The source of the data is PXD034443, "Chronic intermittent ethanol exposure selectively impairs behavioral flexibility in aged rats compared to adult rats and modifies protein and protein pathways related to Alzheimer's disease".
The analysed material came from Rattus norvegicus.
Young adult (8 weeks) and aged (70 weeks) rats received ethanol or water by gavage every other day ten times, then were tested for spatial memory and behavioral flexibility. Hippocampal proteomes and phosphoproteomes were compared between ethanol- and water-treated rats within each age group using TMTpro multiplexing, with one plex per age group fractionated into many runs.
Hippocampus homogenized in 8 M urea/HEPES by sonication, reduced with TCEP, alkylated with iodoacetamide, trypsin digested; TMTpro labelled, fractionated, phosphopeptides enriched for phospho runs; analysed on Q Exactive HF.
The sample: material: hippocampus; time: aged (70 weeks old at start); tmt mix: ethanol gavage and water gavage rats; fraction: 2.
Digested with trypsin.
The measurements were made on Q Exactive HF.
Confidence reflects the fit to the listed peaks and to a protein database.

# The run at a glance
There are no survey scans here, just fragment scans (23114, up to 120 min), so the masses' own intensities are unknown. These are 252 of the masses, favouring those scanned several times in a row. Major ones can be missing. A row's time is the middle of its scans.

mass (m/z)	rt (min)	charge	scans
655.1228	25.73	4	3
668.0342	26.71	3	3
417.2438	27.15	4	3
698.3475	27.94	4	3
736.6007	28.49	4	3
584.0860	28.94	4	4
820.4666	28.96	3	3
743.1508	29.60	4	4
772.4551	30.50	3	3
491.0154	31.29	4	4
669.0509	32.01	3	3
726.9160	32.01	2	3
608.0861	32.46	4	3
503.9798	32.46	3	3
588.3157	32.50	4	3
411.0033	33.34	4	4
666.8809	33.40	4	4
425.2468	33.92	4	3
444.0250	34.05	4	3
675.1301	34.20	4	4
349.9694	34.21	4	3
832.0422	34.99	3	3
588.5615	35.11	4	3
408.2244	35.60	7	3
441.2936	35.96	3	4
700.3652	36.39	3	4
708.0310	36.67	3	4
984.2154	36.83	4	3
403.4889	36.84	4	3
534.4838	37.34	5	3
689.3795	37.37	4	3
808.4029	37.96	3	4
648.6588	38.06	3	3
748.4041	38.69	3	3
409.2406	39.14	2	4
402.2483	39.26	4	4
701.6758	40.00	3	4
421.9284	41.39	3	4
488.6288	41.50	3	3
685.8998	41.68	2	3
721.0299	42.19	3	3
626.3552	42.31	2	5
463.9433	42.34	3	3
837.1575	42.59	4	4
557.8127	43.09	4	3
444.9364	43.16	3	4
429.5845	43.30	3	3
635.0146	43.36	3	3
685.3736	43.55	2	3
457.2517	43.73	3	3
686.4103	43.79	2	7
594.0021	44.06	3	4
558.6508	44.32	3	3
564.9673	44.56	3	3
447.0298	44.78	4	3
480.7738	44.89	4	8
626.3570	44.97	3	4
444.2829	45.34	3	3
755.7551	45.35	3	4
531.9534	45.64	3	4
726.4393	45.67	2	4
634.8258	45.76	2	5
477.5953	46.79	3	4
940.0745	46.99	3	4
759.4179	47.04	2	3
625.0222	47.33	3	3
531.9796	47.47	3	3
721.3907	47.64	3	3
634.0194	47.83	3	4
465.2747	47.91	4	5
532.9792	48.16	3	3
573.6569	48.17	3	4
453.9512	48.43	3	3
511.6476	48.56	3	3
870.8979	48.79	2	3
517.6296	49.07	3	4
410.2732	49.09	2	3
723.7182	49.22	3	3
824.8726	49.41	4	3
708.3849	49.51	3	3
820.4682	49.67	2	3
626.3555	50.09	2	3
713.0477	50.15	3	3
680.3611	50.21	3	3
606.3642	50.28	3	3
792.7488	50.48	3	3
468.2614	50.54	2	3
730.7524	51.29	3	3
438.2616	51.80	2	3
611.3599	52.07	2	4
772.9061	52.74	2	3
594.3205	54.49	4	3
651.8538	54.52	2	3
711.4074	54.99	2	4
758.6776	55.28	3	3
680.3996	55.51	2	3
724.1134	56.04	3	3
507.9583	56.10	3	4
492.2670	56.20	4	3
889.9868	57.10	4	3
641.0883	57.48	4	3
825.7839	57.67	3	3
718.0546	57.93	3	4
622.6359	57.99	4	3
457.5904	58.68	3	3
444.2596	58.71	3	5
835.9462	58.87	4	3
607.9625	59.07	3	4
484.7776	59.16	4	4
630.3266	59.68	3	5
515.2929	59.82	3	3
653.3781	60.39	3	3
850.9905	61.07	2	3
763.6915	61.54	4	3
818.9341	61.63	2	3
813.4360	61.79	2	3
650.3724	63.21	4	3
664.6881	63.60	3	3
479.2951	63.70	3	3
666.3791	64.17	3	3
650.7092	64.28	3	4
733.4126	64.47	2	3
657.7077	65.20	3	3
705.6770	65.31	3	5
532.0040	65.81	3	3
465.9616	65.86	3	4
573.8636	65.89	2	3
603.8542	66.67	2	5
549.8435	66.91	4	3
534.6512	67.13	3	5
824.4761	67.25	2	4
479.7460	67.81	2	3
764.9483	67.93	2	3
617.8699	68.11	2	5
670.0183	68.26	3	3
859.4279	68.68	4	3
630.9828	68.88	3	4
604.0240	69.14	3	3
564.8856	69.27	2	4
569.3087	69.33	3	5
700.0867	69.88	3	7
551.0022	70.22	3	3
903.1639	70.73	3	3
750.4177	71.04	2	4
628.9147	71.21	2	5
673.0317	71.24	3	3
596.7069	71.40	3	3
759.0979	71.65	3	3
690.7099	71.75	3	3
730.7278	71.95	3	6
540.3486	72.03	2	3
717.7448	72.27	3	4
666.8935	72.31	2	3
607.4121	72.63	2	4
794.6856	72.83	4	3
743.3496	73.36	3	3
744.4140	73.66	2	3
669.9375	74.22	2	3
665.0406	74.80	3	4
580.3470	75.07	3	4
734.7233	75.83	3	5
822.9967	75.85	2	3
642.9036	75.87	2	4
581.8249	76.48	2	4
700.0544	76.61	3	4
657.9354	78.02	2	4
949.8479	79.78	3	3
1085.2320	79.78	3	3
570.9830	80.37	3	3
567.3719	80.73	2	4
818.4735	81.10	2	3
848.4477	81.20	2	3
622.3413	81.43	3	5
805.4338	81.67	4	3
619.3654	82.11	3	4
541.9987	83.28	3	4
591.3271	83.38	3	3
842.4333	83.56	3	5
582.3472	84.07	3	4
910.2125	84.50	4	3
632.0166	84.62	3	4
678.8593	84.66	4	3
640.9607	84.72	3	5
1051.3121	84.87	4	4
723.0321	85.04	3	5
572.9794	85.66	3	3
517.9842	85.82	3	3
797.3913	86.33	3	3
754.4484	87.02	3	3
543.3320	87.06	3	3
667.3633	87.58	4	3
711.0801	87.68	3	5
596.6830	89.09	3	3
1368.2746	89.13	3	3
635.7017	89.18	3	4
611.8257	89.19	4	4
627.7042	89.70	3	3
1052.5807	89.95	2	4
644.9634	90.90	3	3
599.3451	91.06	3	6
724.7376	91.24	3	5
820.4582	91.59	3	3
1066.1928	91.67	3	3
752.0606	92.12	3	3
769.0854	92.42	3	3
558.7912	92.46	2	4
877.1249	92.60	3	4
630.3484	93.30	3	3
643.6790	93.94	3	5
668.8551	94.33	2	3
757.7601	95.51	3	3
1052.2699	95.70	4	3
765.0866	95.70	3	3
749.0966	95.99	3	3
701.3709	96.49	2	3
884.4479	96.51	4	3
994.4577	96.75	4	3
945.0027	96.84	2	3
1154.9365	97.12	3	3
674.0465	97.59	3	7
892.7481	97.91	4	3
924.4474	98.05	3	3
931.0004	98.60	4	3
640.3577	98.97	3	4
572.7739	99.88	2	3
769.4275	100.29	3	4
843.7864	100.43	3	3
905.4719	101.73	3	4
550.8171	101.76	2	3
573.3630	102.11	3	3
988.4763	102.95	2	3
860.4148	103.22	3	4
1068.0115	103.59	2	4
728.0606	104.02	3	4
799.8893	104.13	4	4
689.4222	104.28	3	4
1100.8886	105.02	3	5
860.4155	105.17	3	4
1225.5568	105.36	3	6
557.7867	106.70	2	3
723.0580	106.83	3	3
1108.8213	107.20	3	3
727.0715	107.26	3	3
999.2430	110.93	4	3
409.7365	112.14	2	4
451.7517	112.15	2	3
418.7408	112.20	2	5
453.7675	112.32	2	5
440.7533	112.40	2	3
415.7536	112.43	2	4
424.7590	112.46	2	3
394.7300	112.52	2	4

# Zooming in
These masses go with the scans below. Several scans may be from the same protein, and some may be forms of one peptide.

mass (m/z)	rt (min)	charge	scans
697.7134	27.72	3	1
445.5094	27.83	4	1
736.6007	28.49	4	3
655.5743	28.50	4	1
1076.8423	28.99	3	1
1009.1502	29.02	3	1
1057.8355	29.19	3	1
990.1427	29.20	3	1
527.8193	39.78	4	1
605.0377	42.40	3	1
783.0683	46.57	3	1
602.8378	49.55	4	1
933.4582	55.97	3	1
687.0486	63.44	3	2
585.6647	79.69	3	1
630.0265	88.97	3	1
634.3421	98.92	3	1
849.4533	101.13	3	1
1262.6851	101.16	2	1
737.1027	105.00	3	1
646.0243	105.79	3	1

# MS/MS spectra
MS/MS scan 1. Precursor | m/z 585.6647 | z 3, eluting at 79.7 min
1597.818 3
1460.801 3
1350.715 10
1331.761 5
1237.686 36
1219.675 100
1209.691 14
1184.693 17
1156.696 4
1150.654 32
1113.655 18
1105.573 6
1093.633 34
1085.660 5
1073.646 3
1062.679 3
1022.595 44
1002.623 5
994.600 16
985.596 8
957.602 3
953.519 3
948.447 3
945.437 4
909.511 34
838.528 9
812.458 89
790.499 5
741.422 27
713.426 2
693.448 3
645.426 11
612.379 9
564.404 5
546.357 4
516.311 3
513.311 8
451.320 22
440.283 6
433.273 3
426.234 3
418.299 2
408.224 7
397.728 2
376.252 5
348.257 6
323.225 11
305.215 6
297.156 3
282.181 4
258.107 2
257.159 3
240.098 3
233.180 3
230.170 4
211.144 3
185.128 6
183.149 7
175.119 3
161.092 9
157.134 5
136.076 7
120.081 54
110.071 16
Ranking: {"[TMTpro]-AHVEAPIAGSMILAA": 0.99}
Annotated peaks: 161.092: y2+, 376.252: b1+, 513.311: b2+, 257.159: b2++, 612.379: b3+, 741.422: b4+, 812.458: b5+, 909.511: b6+, 1022.595: b7+, 1093.633: b8+, 1150.654: b9+, 1237.686: b10+, 397.728: b5-H2O++, 1219.675: b10-H2O+, 1350.715: b11-H2O+, 348.257: a1+, 713.426: a4+, 994.600: a7+, 1209.691: a10+, 157.134: internal-IA-CO, 183.149: internal-PI-CO, 185.128: internal-IA, 211.144: internal-PI, 282.181: internal-API, 426.234: internal-PIAGS, 110.071: Imm-H, 305.215: intact tag

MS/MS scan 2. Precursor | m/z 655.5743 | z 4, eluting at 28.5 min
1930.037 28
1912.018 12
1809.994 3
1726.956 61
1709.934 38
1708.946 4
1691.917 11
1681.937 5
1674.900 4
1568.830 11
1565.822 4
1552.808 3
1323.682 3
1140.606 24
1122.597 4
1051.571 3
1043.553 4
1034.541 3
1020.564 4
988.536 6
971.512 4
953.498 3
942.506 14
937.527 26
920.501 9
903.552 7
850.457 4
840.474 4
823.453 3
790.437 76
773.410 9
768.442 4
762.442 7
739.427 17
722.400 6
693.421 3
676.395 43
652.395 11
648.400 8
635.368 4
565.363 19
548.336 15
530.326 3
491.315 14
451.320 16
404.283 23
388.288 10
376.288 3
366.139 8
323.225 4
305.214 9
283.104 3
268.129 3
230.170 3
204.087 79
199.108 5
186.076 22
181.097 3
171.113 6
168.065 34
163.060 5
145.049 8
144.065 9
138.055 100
Ranking: {"[TMTpro]-VSGQNPTSSN[Glycan:HexNAc2Hex3]K[TMTpro]": 0.90}
Annotated peaks: 451.320: y1+, 565.363: y2+, 652.395: y3+, 739.427: y4+, 840.474: y5+, 937.527: y6+, 1051.571: y7+, 1323.682: y10+, 404.283: b1+, 491.315: b2+, 548.336: b3+, 676.395: b4+, 790.437: b5+, 988.536: b7+, 635.368: y3-NH3+, 722.400: y4-NH3+, 823.453: y5-NH3+, 920.501: y6-NH3+, 1034.541: y7-NH3+, 530.326: b3-H2O+, 773.410: b5-NH3+, 971.512: b7-NH3+, 376.288: a1+, 648.400: a4+, 762.442: a5+, 138.055: oxonium HexNAc fragment, 144.065: oxonium HexNAc fragment, 168.065: oxonium HexNAc-2H2O, 186.076: oxonium HexNAc-H2O, 204.087: oxonium HexNAc, 366.139: oxonium HexHexNAc, 1726.956: Y0+, 1930.037: Y1+, 171.113: internal-PT-CO, 181.097: internal-PT-H2O, 199.108: internal-PT, 305.214: intact tag

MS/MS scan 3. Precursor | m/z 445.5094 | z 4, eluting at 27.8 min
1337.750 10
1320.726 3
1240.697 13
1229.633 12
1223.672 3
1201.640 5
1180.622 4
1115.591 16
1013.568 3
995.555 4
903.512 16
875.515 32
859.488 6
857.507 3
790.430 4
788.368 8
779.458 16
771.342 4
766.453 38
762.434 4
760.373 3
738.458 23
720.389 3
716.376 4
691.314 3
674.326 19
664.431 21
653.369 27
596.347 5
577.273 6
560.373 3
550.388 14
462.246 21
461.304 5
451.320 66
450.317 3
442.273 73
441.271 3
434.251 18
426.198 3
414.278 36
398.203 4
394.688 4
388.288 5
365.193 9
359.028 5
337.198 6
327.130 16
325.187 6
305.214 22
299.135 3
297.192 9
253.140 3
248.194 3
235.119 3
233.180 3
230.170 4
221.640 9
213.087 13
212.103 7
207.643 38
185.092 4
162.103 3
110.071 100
Ranking: {"[TMTpro]-HPGGLHPDNVK[TMTpro]": 0.99}
Annotated peaks: 451.320: y1+, 550.388: y2+, 664.431: y3+, 779.458: y4+, 1013.568: y6+, 1240.697: y9+, 1337.750: y10+, 442.273: b1+, 221.640: b1++, 596.347: b3+, 653.369: b4+, 766.453: b5+, 903.512: b6+, 1115.591: b8+, 1229.633: b9+, 762.434: y4-NH3+, 859.488: y5-NH3+, 995.555: y6-H2O+, 1223.672: y9-NH3+, 1320.726: y10-NH3+, 414.278: a1+, 738.458: a5+, 875.515: a6+, 1201.640: a9+, 185.092: internal-PD-CO, 212.103: internal-PGG, 213.087: internal-PD, 235.119: internal-HP, 325.187: internal-PGGL, 327.130: internal-PDN, 365.193: internal-GGLH, 426.198: internal-PDNV, 462.246: internal-PGGLH, 110.071: Imm-H, 305.214: intact tag

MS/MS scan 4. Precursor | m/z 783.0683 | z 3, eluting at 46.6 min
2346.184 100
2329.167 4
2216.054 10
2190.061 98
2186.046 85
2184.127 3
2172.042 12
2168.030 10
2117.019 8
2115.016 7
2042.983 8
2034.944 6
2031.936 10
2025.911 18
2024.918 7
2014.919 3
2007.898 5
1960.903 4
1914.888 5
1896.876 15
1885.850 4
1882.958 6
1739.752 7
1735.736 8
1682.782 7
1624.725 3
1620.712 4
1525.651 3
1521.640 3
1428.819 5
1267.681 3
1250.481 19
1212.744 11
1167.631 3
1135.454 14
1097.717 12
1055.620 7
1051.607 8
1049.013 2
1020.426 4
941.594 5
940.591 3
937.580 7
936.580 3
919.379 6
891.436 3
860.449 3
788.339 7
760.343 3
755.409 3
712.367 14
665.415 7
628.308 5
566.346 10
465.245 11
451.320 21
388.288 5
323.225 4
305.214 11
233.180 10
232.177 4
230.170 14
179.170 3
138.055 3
Ranking: {"[TMTpro]-C[Carbamidomethyl]YC[Carbamidomethyl]MTDDK[TMTpro]VDK[TMTpro]": 0.99}
Annotated peaks: 451.320: y1+, 566.346: y2+, 665.415: y3+, 1097.717: y4+, 1212.744: y5+, 1428.819: y7+, 860.449: y9++, 1882.958: y10+, 465.245: b1+, 628.308: b2+, 788.339: b3+, 919.379: b4+, 1020.426: b5+, 1135.454: b6+, 1250.481: b7+, 1682.782: b8+, 891.436: b9++, 1896.876: b10+, 760.343: a3+, 305.214: intact tag

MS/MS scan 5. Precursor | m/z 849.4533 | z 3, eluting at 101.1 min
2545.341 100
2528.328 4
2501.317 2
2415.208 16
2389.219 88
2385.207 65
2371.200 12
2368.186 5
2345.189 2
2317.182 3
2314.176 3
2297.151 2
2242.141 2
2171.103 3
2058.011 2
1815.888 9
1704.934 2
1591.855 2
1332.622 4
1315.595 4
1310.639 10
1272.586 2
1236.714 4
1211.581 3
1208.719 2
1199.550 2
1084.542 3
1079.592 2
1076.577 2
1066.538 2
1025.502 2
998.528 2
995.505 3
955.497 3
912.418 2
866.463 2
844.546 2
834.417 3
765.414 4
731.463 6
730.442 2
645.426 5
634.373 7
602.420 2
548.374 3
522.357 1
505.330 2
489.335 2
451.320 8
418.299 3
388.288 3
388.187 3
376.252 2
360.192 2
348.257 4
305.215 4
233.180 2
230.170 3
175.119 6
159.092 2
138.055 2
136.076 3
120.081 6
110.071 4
Ranking: {"[TMTpro]-ALLELQLEPEELYQTFQR and a sodium ion in place of a proton (+21.982 Da), position not fixed by the fragments": 0.90}
Annotated peaks: 175.119: y1+, 955.497: y7+, 1084.542: y8+, 1310.639: y10+, 1815.888: y14+, 2058.011: y16+, 2171.103: y17+, 376.252: b1+, 489.335: b2+, 602.420: b3+, 731.463: b4+, 844.546: b5+, 1236.714: b8+, 1591.855: b11+, 1704.934: b12+, 1066.538: y8-H2O+, 348.257: a1+, 1208.719: a8+, 120.081: Imm-F, 136.076: Imm-Y, 305.215: intact tag

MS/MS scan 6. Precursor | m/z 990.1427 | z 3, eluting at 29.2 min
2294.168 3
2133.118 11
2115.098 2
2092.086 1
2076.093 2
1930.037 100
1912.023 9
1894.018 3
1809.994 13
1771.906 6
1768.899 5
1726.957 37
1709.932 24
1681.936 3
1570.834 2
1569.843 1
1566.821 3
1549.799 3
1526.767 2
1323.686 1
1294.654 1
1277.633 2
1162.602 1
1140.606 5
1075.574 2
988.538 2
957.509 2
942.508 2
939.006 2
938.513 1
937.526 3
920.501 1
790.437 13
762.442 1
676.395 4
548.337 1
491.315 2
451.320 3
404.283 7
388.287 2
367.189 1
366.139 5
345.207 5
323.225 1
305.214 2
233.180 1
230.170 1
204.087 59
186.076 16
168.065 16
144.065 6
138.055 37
Ranking: {"[TMTpro]-VSGQNPTSSN[Glycan:HexNAc3Hex3Fuc1]K[TMTpro]": 0.90}
Annotated peaks: 451.320: y1+, 937.526: y6+, 1323.686: y10+, 404.283: b1+, 491.315: b2+, 548.337: b3+, 676.395: b4+, 790.437: b5+, 988.538: b7+, 1075.574: b8+, 1162.602: b9+, 920.501: y6-NH3+, 762.442: a5+, 138.055: oxonium HexNAc fragment, 144.065: oxonium HexNAc fragment, 168.065: oxonium HexNAc-2H2O, 186.076: oxonium HexNAc-H2O, 204.087: oxonium HexNAc, 366.139: oxonium HexHexNAc, 1726.957: Y0+, 1930.037: Y1+, 2076.093: Y1+Fuc+, 2133.118: Y2+, 305.214: intact tag

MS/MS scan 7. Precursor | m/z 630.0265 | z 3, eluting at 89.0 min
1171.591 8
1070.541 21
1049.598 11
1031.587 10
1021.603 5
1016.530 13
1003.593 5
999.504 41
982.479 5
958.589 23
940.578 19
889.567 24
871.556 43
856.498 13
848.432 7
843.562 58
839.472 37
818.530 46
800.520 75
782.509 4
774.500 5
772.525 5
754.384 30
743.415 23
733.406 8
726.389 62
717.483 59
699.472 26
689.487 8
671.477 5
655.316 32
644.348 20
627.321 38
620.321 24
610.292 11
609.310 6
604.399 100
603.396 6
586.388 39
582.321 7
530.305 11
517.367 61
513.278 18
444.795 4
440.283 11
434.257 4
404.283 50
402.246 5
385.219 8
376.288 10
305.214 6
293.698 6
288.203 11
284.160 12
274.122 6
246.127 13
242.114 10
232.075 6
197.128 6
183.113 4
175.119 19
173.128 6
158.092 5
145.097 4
Ranking: unidentified

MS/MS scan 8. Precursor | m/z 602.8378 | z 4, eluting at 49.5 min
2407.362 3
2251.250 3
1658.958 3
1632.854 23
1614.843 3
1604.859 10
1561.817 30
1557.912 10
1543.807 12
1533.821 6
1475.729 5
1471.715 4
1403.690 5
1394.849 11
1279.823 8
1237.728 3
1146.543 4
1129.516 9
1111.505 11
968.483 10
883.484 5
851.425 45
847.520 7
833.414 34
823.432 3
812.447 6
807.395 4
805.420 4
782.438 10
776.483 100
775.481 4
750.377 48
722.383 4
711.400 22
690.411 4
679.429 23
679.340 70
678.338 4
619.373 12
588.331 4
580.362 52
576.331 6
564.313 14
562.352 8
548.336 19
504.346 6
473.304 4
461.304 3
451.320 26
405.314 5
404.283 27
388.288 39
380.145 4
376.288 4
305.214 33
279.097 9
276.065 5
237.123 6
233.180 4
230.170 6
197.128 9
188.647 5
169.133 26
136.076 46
Ranking: {"[TMTpro]-VC[Carbamidomethyl]DATYDK[TMTpro]APVEK[TMTpro]": 0.99}
Annotated peaks: 451.320: y1+, 580.362: y2+, 679.429: y3+, 776.483: y4+, 847.520: y5+, 1279.823: y6+, 1394.849: y7+, 1557.912: y8+, 1658.958: y9+, 404.283: b1+, 564.313: b2+, 679.340: b3+, 750.377: b4+, 851.425: b5+, 1129.516: b7+, 1561.817: b8+, 1632.854: b9+, 562.352: y2-H2O+, 833.414: b5-H2O+, 1111.505: b7-H2O+, 1543.807: b8-H2O+, 1614.843: b9-H2O+, 376.288: a1+, 722.383: a4+, 823.432: a5+, 1533.821: a8+, 1604.859: a9+, 169.133: internal-PV-CO, 197.128: internal-PV, 276.065: internal-C[Carbamidomethyl]D, 279.097: internal-YD, 380.145: internal-TYD, 504.346: internal-K[TMTpro]A, 548.336: internal-DK[TMTpro], 619.373: internal-DK[TMTpro]A, 711.400: internal-YDK[TMTpro], 782.438: internal-YDK[TMTpro]A, 812.447: internal-TYDK[TMTpro], 136.076: Imm-Y, 305.214: intact tag

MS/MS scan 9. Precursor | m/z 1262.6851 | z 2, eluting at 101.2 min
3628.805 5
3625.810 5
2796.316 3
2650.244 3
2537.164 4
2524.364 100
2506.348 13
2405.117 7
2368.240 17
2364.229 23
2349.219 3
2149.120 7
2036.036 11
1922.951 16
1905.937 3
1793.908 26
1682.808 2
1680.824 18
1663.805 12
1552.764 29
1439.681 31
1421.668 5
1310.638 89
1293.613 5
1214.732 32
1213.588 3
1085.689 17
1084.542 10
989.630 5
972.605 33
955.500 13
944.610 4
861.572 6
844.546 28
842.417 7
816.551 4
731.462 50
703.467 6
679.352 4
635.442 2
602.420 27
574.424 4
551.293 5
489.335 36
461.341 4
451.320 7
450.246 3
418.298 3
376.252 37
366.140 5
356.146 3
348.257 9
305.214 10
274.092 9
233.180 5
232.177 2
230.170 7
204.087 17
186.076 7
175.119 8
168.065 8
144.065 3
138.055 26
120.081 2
Against scan 5, the neutral mass is about 21.98 Da lighter. Recurring here: that scan's b2+, b3+, b4+, b5+, y1+, y7+, y8+ and y10+. Shifted by that mass: scan 5's b8+ to 1214.732, y14+ to 1793.908, y16+ to 2036.036, y17+ to 2149.120.
Ranking: {"[TMTpro]-ALLELQLEPEELYQTFQR": 0.99}
Annotated peaks: 175.119: y1+, 450.246: y3+, 551.293: y4+, 679.352: y5+, 842.417: y6+, 955.500: y7+, 1084.542: y8+, 1213.588: y9+, 1310.638: y10+, 1439.681: y11+, 1552.764: y12+, 1680.824: y13+, 1793.908: y14+, 1922.951: y15+, 2036.036: y16+, 2149.120: y17+, 376.252: b1+, 489.335: b2+, 602.420: b3+, 731.462: b4+, 844.546: b5+, 972.605: b6+, 1085.689: b7+, 1214.732: b8+, 1293.613: y10-NH3+, 1421.668: y11-H2O+, 1663.805: y13-NH3+, 1905.937: y15-NH3+, 348.257: a1+, 461.341: a2+, 574.424: a3+, 703.467: a4+, 816.551: a5+, 944.610: a6+, 2524.364: precursor+, 356.146: internal-EPE, 120.081: Imm-F, 305.214: intact tag

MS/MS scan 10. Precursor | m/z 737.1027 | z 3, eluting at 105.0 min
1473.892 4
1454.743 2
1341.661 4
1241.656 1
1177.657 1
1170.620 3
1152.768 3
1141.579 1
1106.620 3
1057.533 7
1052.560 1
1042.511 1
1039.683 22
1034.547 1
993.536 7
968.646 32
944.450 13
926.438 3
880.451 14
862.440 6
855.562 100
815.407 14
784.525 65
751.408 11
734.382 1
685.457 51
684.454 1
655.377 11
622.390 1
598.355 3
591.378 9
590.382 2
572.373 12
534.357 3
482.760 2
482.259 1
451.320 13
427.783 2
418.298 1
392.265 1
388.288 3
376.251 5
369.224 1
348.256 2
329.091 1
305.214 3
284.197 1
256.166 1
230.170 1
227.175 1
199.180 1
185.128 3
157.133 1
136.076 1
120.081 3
Ranking: {"[TMTpro]-APVLVALALIEC[Carbamidomethyl]GM[Oxidation]K[TMTpro]": 0.99}
Annotated peaks: 451.320: y1+, 598.355: y2+, 655.377: y3+, 815.407: y4+, 944.450: y5+, 1057.533: y6+, 1170.620: y7+, 1241.656: y8+, 376.251: b1+, 572.373: b3+, 685.457: b4+, 784.525: b5+, 855.562: b6+, 968.646: b7+, 1039.683: b8+, 1152.768: b9+, 534.357: y2-CH4SO+, 591.378: y3-CH4SO+, 751.408: y4-CH4SO+, 880.451: y5-CH4SO+, 926.438: y5-H2O+, 993.536: y6-CH4SO+, 1106.620: y7-CH4SO+, 1177.657: y8-CH4SO+, 348.256: a1+, 157.133: internal-AL-CO, 185.128: internal-AL, 199.180: internal-LI-CO, 227.175: internal-LI, 256.166: internal-ALA, 284.197: internal-LVA, 305.214: intact tag

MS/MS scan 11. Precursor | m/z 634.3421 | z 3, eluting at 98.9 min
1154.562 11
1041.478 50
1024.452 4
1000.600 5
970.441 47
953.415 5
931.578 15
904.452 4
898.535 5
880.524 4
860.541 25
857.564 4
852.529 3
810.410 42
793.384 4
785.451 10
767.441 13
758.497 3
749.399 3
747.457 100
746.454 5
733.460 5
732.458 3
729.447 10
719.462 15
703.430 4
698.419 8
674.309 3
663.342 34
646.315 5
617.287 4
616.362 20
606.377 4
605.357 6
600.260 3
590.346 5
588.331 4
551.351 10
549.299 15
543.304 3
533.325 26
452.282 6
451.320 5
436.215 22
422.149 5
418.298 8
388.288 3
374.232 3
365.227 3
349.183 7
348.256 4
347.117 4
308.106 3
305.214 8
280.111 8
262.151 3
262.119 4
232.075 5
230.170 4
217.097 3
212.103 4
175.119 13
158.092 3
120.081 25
Ranking: {"[TMTpro]-LDTLLAC[Carbamidomethyl]FNLSSSR": 0.99}
Annotated peaks: 175.119: y1+, 262.151: y2+, 349.183: y3+, 436.215: y4+, 549.299: y5+, 663.342: y6+, 810.410: y7+, 970.441: y8+, 1041.478: y9+, 1154.562: y10+, 418.298: b1+, 533.325: b2+, 747.457: b4+, 860.541: b5+, 931.578: b6+, 158.092: y1-NH3+, 646.315: y6-NH3+, 793.384: y7-NH3+, 953.415: y8-NH3+, 1024.452: y9-NH3+, 616.362: b3-H2O+, 729.447: b4-H2O+, 606.377: a3+, 719.462: a4+, 232.075: internal-AC[Carbamidomethyl], 262.119: internal-FN, 280.111: internal-C[Carbamidomethyl]F-CO, 308.106: internal-C[Carbamidomethyl]F, 422.149: internal-C[Carbamidomethyl]FN, 120.081: Imm-F, 305.214: intact tag

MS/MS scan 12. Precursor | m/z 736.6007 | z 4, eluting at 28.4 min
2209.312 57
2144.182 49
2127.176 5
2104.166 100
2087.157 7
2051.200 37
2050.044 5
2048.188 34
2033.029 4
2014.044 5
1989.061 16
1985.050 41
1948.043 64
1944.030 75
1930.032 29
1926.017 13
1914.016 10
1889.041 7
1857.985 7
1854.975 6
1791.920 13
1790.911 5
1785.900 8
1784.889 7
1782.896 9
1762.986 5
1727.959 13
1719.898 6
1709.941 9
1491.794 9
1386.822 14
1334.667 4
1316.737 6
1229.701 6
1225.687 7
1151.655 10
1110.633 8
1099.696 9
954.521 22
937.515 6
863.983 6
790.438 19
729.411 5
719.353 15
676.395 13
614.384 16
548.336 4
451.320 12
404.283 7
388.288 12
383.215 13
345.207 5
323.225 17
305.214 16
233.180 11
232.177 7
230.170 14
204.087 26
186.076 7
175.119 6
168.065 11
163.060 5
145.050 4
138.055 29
Ranking: {"[TMTpro]-VSGQNPTSSN[Glycan:HexNAc2Hex5]K[TMTpro]": 0.90}
Annotated peaks: 451.320: y1+, 404.283: b1+, 548.336: b3+, 676.395: b4+, 790.438: b5+, 138.055: oxonium HexNAc fragment, 168.065: oxonium HexNAc-2H2O, 186.076: oxonium HexNAc-H2O, 204.087: oxonium HexNAc, 863.983: Y0++, 1930.032: Y1+, 305.214: intact tag

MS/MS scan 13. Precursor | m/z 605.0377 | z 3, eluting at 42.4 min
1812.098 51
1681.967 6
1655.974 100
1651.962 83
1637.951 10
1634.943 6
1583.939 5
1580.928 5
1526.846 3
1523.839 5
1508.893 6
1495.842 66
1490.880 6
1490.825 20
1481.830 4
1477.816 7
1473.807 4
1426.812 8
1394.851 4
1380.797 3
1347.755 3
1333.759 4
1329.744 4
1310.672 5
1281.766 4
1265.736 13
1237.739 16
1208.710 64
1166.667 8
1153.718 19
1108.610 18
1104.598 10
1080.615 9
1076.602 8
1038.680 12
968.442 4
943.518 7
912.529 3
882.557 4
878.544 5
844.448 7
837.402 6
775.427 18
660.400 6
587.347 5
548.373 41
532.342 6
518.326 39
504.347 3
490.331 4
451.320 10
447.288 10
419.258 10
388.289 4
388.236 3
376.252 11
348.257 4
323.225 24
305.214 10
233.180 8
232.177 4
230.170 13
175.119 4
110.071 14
Ranking: unidentified

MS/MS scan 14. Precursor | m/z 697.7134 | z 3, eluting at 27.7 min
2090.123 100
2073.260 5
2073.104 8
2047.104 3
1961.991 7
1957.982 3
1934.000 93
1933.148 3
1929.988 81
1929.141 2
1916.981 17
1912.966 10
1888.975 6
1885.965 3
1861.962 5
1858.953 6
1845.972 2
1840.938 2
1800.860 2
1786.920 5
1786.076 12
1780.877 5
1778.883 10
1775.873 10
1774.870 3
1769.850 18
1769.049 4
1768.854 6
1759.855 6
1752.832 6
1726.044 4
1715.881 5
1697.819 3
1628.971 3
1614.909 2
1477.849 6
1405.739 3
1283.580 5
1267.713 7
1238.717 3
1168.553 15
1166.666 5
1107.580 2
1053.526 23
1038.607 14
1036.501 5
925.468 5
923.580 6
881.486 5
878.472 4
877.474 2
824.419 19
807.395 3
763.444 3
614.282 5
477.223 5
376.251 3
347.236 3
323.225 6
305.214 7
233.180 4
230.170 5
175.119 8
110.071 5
Ranking: {"[TMTpro]-AK[TMTpro]DDQTPLHC[Carbamidomethyl]AAR": 0.99}
Annotated peaks: 175.119: y1+, 477.223: y4+, 614.282: y5+, 824.419: y7+, 925.468: y8+, 1053.526: y9+, 1168.553: y10+, 1283.580: y11+, 1715.881: y12+, 376.251: b1+, 923.580: b3+, 1038.607: b4+, 1166.666: b5+, 1267.713: b6+, 1477.849: b8+, 1614.909: b9+, 1845.972: b11+, 807.395: y7-NH3+, 1036.501: y9-NH3+, 110.071: Imm-H, 305.214: intact tag

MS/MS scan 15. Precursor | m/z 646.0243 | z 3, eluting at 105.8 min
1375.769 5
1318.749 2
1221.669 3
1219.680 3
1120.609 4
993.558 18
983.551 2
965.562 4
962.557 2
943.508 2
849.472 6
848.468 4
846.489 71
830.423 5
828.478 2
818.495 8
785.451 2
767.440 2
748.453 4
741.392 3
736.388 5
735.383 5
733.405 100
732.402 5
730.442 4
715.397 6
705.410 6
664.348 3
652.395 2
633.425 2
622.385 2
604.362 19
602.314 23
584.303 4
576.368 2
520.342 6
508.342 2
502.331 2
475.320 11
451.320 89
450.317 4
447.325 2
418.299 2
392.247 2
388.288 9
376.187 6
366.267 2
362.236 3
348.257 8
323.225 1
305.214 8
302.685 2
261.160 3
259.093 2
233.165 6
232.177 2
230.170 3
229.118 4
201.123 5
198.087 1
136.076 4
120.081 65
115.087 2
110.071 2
Ranking: {"[TMTpro]-GIEELFLDLC[Trioxidation]K[TMTpro]": 0.90}
Annotated peaks: 451.320: y1+, 602.314: y2+, 715.397: y3+, 830.423: y4+, 943.508: y5+, 362.236: b1+, 475.320: b2+, 604.362: b3+, 733.405: b4+, 846.489: b5+, 993.558: b6+, 1221.669: b8+, 584.303: y2-H2O+, 828.478: b5-H2O+, 447.325: a2+, 576.368: a3+, 705.410: a4+, 818.495: a5+, 965.562: a6+, 201.123: internal-LD-CO, 229.118: internal-LD, 233.165: internal-LF-CO, 259.093: internal-EE, 261.160: internal-LF, 376.187: internal-FLD, 120.081: Imm-F, 305.214: intact tag

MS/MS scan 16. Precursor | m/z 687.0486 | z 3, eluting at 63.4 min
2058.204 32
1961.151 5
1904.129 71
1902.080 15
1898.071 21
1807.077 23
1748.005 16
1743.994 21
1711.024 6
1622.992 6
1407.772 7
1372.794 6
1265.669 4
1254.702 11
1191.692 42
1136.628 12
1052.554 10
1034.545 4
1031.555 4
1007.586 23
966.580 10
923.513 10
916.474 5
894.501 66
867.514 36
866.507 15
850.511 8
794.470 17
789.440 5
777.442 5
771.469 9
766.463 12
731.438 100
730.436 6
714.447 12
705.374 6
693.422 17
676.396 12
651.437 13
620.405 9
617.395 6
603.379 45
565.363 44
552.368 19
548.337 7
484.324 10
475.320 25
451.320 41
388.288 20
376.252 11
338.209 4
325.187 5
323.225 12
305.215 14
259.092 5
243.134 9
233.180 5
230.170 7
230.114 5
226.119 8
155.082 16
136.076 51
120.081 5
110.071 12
Ranking: {"[TMTpro]-AVQQYLEETQNK[TMTpro]": 0.99}
Annotated peaks: 451.320: y1+, 565.363: y2+, 693.422: y3+, 794.470: y4+, 923.513: y5+, 1052.554: y6+, 376.252: b1+, 475.320: b2+, 603.379: b3+, 731.438: b4+, 894.501: b5+, 1007.586: b6+, 1136.628: b7+, 1265.669: b8+, 548.337: y2-NH3+, 676.396: y3-NH3+, 777.442: y4-NH3+, 1034.545: y6-H2O+, 866.507: a5+, 230.114: internal-TQ, 243.134: internal-LE, 259.092: internal-EE, 136.076: Imm-Y, 305.215: intact tag

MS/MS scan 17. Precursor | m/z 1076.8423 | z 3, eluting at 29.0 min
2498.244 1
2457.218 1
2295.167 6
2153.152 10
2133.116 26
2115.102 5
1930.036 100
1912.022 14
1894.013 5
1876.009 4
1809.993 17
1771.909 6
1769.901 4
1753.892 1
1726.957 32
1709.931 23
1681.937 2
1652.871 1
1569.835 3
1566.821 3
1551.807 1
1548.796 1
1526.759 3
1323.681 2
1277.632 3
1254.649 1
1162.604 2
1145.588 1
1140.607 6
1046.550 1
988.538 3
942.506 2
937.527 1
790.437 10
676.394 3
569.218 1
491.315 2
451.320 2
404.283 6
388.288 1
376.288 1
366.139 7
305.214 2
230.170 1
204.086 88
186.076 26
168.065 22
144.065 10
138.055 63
Ranking: {"[TMTpro]-VSGQNPTSSN[Glycan:HexNAc5Hex3]K[TMTpro]": 0.90}
Annotated peaks: 451.320: y1+, 937.527: y6+, 1323.681: y10+, 404.283: b1+, 491.315: b2+, 676.394: b4+, 790.437: b5+, 988.538: b7+, 1162.604: b9+, 376.288: a1+, 138.055: oxonium HexNAc fragment, 144.065: oxonium HexNAc fragment, 168.065: oxonium HexNAc-2H2O, 186.076: oxonium HexNAc-H2O, 204.086: oxonium HexNAc, 366.139: oxonium HexHexNAc, 1726.957: Y0+, 1930.036: Y1+, 2133.116: Y2+, 2295.167: Y3+, 2457.218: Y4+, 305.214: intact tag

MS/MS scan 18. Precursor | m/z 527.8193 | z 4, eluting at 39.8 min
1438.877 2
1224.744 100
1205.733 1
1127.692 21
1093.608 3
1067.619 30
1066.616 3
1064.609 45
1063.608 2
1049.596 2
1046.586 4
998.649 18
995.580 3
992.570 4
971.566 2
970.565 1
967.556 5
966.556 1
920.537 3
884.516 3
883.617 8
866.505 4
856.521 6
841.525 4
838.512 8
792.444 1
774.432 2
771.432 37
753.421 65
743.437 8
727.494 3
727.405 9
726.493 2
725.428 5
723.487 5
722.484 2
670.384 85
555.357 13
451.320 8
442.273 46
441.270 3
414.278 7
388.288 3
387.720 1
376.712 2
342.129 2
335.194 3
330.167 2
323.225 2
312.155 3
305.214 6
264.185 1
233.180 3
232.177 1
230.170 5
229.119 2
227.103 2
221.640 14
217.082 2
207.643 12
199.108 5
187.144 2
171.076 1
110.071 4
Ranking: {"[TMTpro]-HLDTIPEDK[TMTpro]K[TMTpro]": 0.99}
Annotated peaks: 451.320: y1+, 883.617: y2+, 998.649: y3+, 1127.692: y4+, 1224.744: y5+, 1438.877: y7+, 442.273: b1+, 221.640: b1++, 555.357: b2+, 670.384: b3+, 771.432: b4+, 884.516: b5+, 753.421: b4-H2O+, 866.505: b5-H2O+, 414.278: a1+, 743.437: a4+, 856.521: a5+, 199.108: internal-PE-CO, 217.082: internal-DT, 227.103: internal-PE, 229.119: internal-LD, 312.155: internal-LDT-H2O, 330.167: internal-LDT, 342.129: internal-PED, 774.432: internal-PEDK[TMTpro], 110.071: Imm-H, 305.214: intact tag

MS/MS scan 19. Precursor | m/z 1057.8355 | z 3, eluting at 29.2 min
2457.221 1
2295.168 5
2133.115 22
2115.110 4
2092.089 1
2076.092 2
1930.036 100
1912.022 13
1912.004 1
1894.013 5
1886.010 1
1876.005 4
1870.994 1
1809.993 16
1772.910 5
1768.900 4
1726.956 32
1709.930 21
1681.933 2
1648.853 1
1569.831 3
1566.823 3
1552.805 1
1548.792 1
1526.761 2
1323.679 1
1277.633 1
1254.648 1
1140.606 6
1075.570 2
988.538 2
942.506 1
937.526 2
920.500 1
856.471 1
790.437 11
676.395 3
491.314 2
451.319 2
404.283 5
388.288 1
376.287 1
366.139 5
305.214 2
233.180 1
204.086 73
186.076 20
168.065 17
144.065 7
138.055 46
Ranking: {"[TMTpro]-VSGQNPTSSN[Glycan:HexNAc4Hex3Fuc1]K[TMTpro]": 0.90}
Annotated peaks: 451.319: y1+, 937.526: y6+, 1323.679: y10+, 404.283: b1+, 491.314: b2+, 676.395: b4+, 790.437: b5+, 988.538: b7+, 1075.570: b8+, 920.500: y6-NH3+, 376.287: a1+, 138.055: oxonium HexNAc fragment, 144.065: oxonium HexNAc fragment, 168.065: oxonium HexNAc-2H2O, 186.076: oxonium HexNAc-H2O, 204.086: oxonium HexNAc, 366.139: oxonium HexHexNAc, 1726.956: Y0+, 1930.036: Y1+, 2076.092: Y1+Fuc+, 2133.115: Y2+, 2295.168: Y3+, 2457.221: Y4+, 305.214: intact tag

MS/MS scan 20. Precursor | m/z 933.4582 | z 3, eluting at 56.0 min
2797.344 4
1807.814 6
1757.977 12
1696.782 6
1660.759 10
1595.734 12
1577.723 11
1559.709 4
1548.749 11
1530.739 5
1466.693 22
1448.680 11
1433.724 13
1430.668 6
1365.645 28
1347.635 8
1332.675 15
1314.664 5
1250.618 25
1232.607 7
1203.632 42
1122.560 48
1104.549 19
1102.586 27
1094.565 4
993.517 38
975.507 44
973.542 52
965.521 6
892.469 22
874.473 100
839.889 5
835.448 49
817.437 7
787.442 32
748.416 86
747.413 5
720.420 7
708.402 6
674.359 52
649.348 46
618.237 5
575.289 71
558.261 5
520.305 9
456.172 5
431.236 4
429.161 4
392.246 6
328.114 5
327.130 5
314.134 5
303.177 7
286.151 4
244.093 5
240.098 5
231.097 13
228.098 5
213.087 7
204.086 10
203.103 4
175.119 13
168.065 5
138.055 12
Ranking: {"[TMTpro]-SQEVSGTEQDTETEVSLVSGQQR": 0.99}
Annotated peaks: 175.119: y1+, 303.177: y2+, 431.236: y3+, 575.289: y5+, 674.359: y6+, 787.442: y7+, 874.473: y8+, 973.542: y9+, 1102.586: y10+, 1203.632: y11+, 1332.675: y12+, 1433.724: y13+, 1548.749: y14+, 392.246: b1+, 520.305: b2+, 649.348: b3+, 748.416: b4+, 835.448: b5+, 892.469: b6+, 993.517: b7+, 1122.560: b8+, 1250.618: b9+, 1365.645: b10+, 1466.693: b11+, 1595.734: b12+, 1696.782: b13+, 286.151: y2-NH3+, 558.261: y5-NH3+, 1314.664: y12-H2O+, 1530.739: y14-H2O+, 817.437: b5-H2O+, 975.507: b7-H2O+, 1104.549: b8-H2O+, 1232.607: b9-H2O+, 1347.635: b10-H2O+, 1448.680: b11-H2O+, 1577.723: b12-H2O+, 1807.814: b14-H2O+, 720.420: a4+, 965.521: a7+, 1094.565: a8+, 203.103: internal-TE-CO, 213.087: internal-TE-H2O, 231.097: internal-TE, 244.093: internal-QD

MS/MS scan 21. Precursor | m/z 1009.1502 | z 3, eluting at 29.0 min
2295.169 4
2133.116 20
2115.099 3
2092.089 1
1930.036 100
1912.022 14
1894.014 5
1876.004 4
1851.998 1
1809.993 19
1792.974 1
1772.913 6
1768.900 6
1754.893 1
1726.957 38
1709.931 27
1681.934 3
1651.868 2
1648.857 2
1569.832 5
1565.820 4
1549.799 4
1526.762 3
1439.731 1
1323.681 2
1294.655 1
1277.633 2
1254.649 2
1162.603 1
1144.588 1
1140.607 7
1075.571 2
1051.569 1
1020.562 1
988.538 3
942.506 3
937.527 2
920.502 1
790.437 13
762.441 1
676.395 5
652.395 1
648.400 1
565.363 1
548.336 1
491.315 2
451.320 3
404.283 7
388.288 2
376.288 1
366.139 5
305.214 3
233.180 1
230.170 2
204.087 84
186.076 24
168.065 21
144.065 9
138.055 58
Ranking: {"[TMTpro]-VSGQNPTSSN[Glycan:HexNAc4Hex3]K[TMTpro]": 0.90}
Annotated peaks: 451.320: y1+, 565.363: y2+, 652.395: y3+, 937.527: y6+, 1051.569: y7+, 1323.681: y10+, 404.283: b1+, 491.315: b2+, 548.336: b3+, 676.395: b4+, 790.437: b5+, 988.538: b7+, 1075.571: b8+, 1162.603: b9+, 920.502: y6-NH3+, 1144.588: b9-H2O+, 376.288: a1+, 648.400: a4+, 762.441: a5+, 138.055: oxonium HexNAc fragment, 144.065: oxonium HexNAc fragment, 168.065: oxonium HexNAc-2H2O, 186.076: oxonium HexNAc-H2O, 204.087: oxonium HexNAc, 366.139: oxonium HexHexNAc, 1726.957: Y0+, 1930.036: Y1+, 2133.116: Y2+, 2295.169: Y3+, 305.214: intact tag

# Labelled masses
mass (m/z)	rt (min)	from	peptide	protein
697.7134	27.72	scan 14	[TMTpro]-AK[TMTpro]DDQTPLHC[Carbamidomethyl]AAR	Ank1
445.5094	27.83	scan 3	[TMTpro]-HPGGLHPDNVK[TMTpro]	Cdk14
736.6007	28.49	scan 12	[TMTpro]-VSGQNPTSSN[Glycan:HexNAc2Hex5]K[TMTpro]	Thy1
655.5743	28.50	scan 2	[TMTpro]-VSGQNPTSSN[Glycan:HexNAc2Hex3]K[TMTpro]	Thy1
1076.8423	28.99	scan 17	[TMTpro]-VSGQNPTSSN[Glycan:HexNAc5Hex3]K[TMTpro]	Thy1
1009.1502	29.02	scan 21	[TMTpro]-VSGQNPTSSN[Glycan:HexNAc4Hex3]K[TMTpro]	Thy1
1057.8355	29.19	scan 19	[TMTpro]-VSGQNPTSSN[Glycan:HexNAc4Hex3Fuc1]K[TMTpro]	Thy1
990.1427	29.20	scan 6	[TMTpro]-VSGQNPTSSN[Glycan:HexNAc3Hex3Fuc1]K[TMTpro]	Thy1
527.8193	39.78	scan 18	[TMTpro]-HLDTIPEDK[TMTpro]K[TMTpro]	Cdk14
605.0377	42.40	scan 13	unlabelled	-
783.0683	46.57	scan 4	[TMTpro]-C[Carbamidomethyl]YC[Carbamidomethyl]MTDDK[TMTpro]VDK[TMTpro]	Ank1
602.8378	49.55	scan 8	[TMTpro]-VC[Carbamidomethyl]DATYDK[TMTpro]APVEK[TMTpro]	Ptp4a2
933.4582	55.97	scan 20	[TMTpro]-SQEVSGTEQDTETEVSLVSGQQR	Ank1
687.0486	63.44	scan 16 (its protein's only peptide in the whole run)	[TMTpro]-AVQQYLEETQNK[TMTpro]	Akap7 (rests on one peptide)
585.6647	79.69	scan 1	[TMTpro]-AHVEAPIAGSMILAA	Mt-nd4
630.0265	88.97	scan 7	unlabelled	-
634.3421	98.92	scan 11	[TMTpro]-LDTLLAC[Carbamidomethyl]FNLSSSR	Fam120b
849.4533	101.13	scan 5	[TMTpro]-ALLELQLEPEELYQTFQR with a sodium ion in place of a proton (+21.982 Da); the site is not settled	Eef2
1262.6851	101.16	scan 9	[TMTpro]-ALLELQLEPEELYQTFQR	Eef2
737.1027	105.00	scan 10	[TMTpro]-APVLVALALIEC[Carbamidomethyl]GM[Oxidation]K[TMTpro]	Ptp4a2
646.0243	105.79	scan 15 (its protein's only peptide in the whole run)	[TMTpro]-GIEELFLDLC[Trioxidation]K[TMTpro]	Rab21 (rests on one peptide)

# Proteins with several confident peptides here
- Scans 3 and 18: 2 peptides of Cyclin-dependent kinase 14 (Cdk14, A0A8I6A7V5). These scans cover residues 69-78 and 232-242 of its 477 residues.
- Scans 4, 14 and 20: 3 peptides of Ankyrin 1 (Ank1, A0A8I5ZJ94). These scans cover residues 500-512, 1299-1309 and 1690-1712 of its 1908 residues.
- Scans 8 and 10: 2 peptides of Protein tyrosine phosphatase type IVA 2 (Ptp4a2, Q6P9X4). These scans cover residues 45-57 and 108-122 of its 167 residues.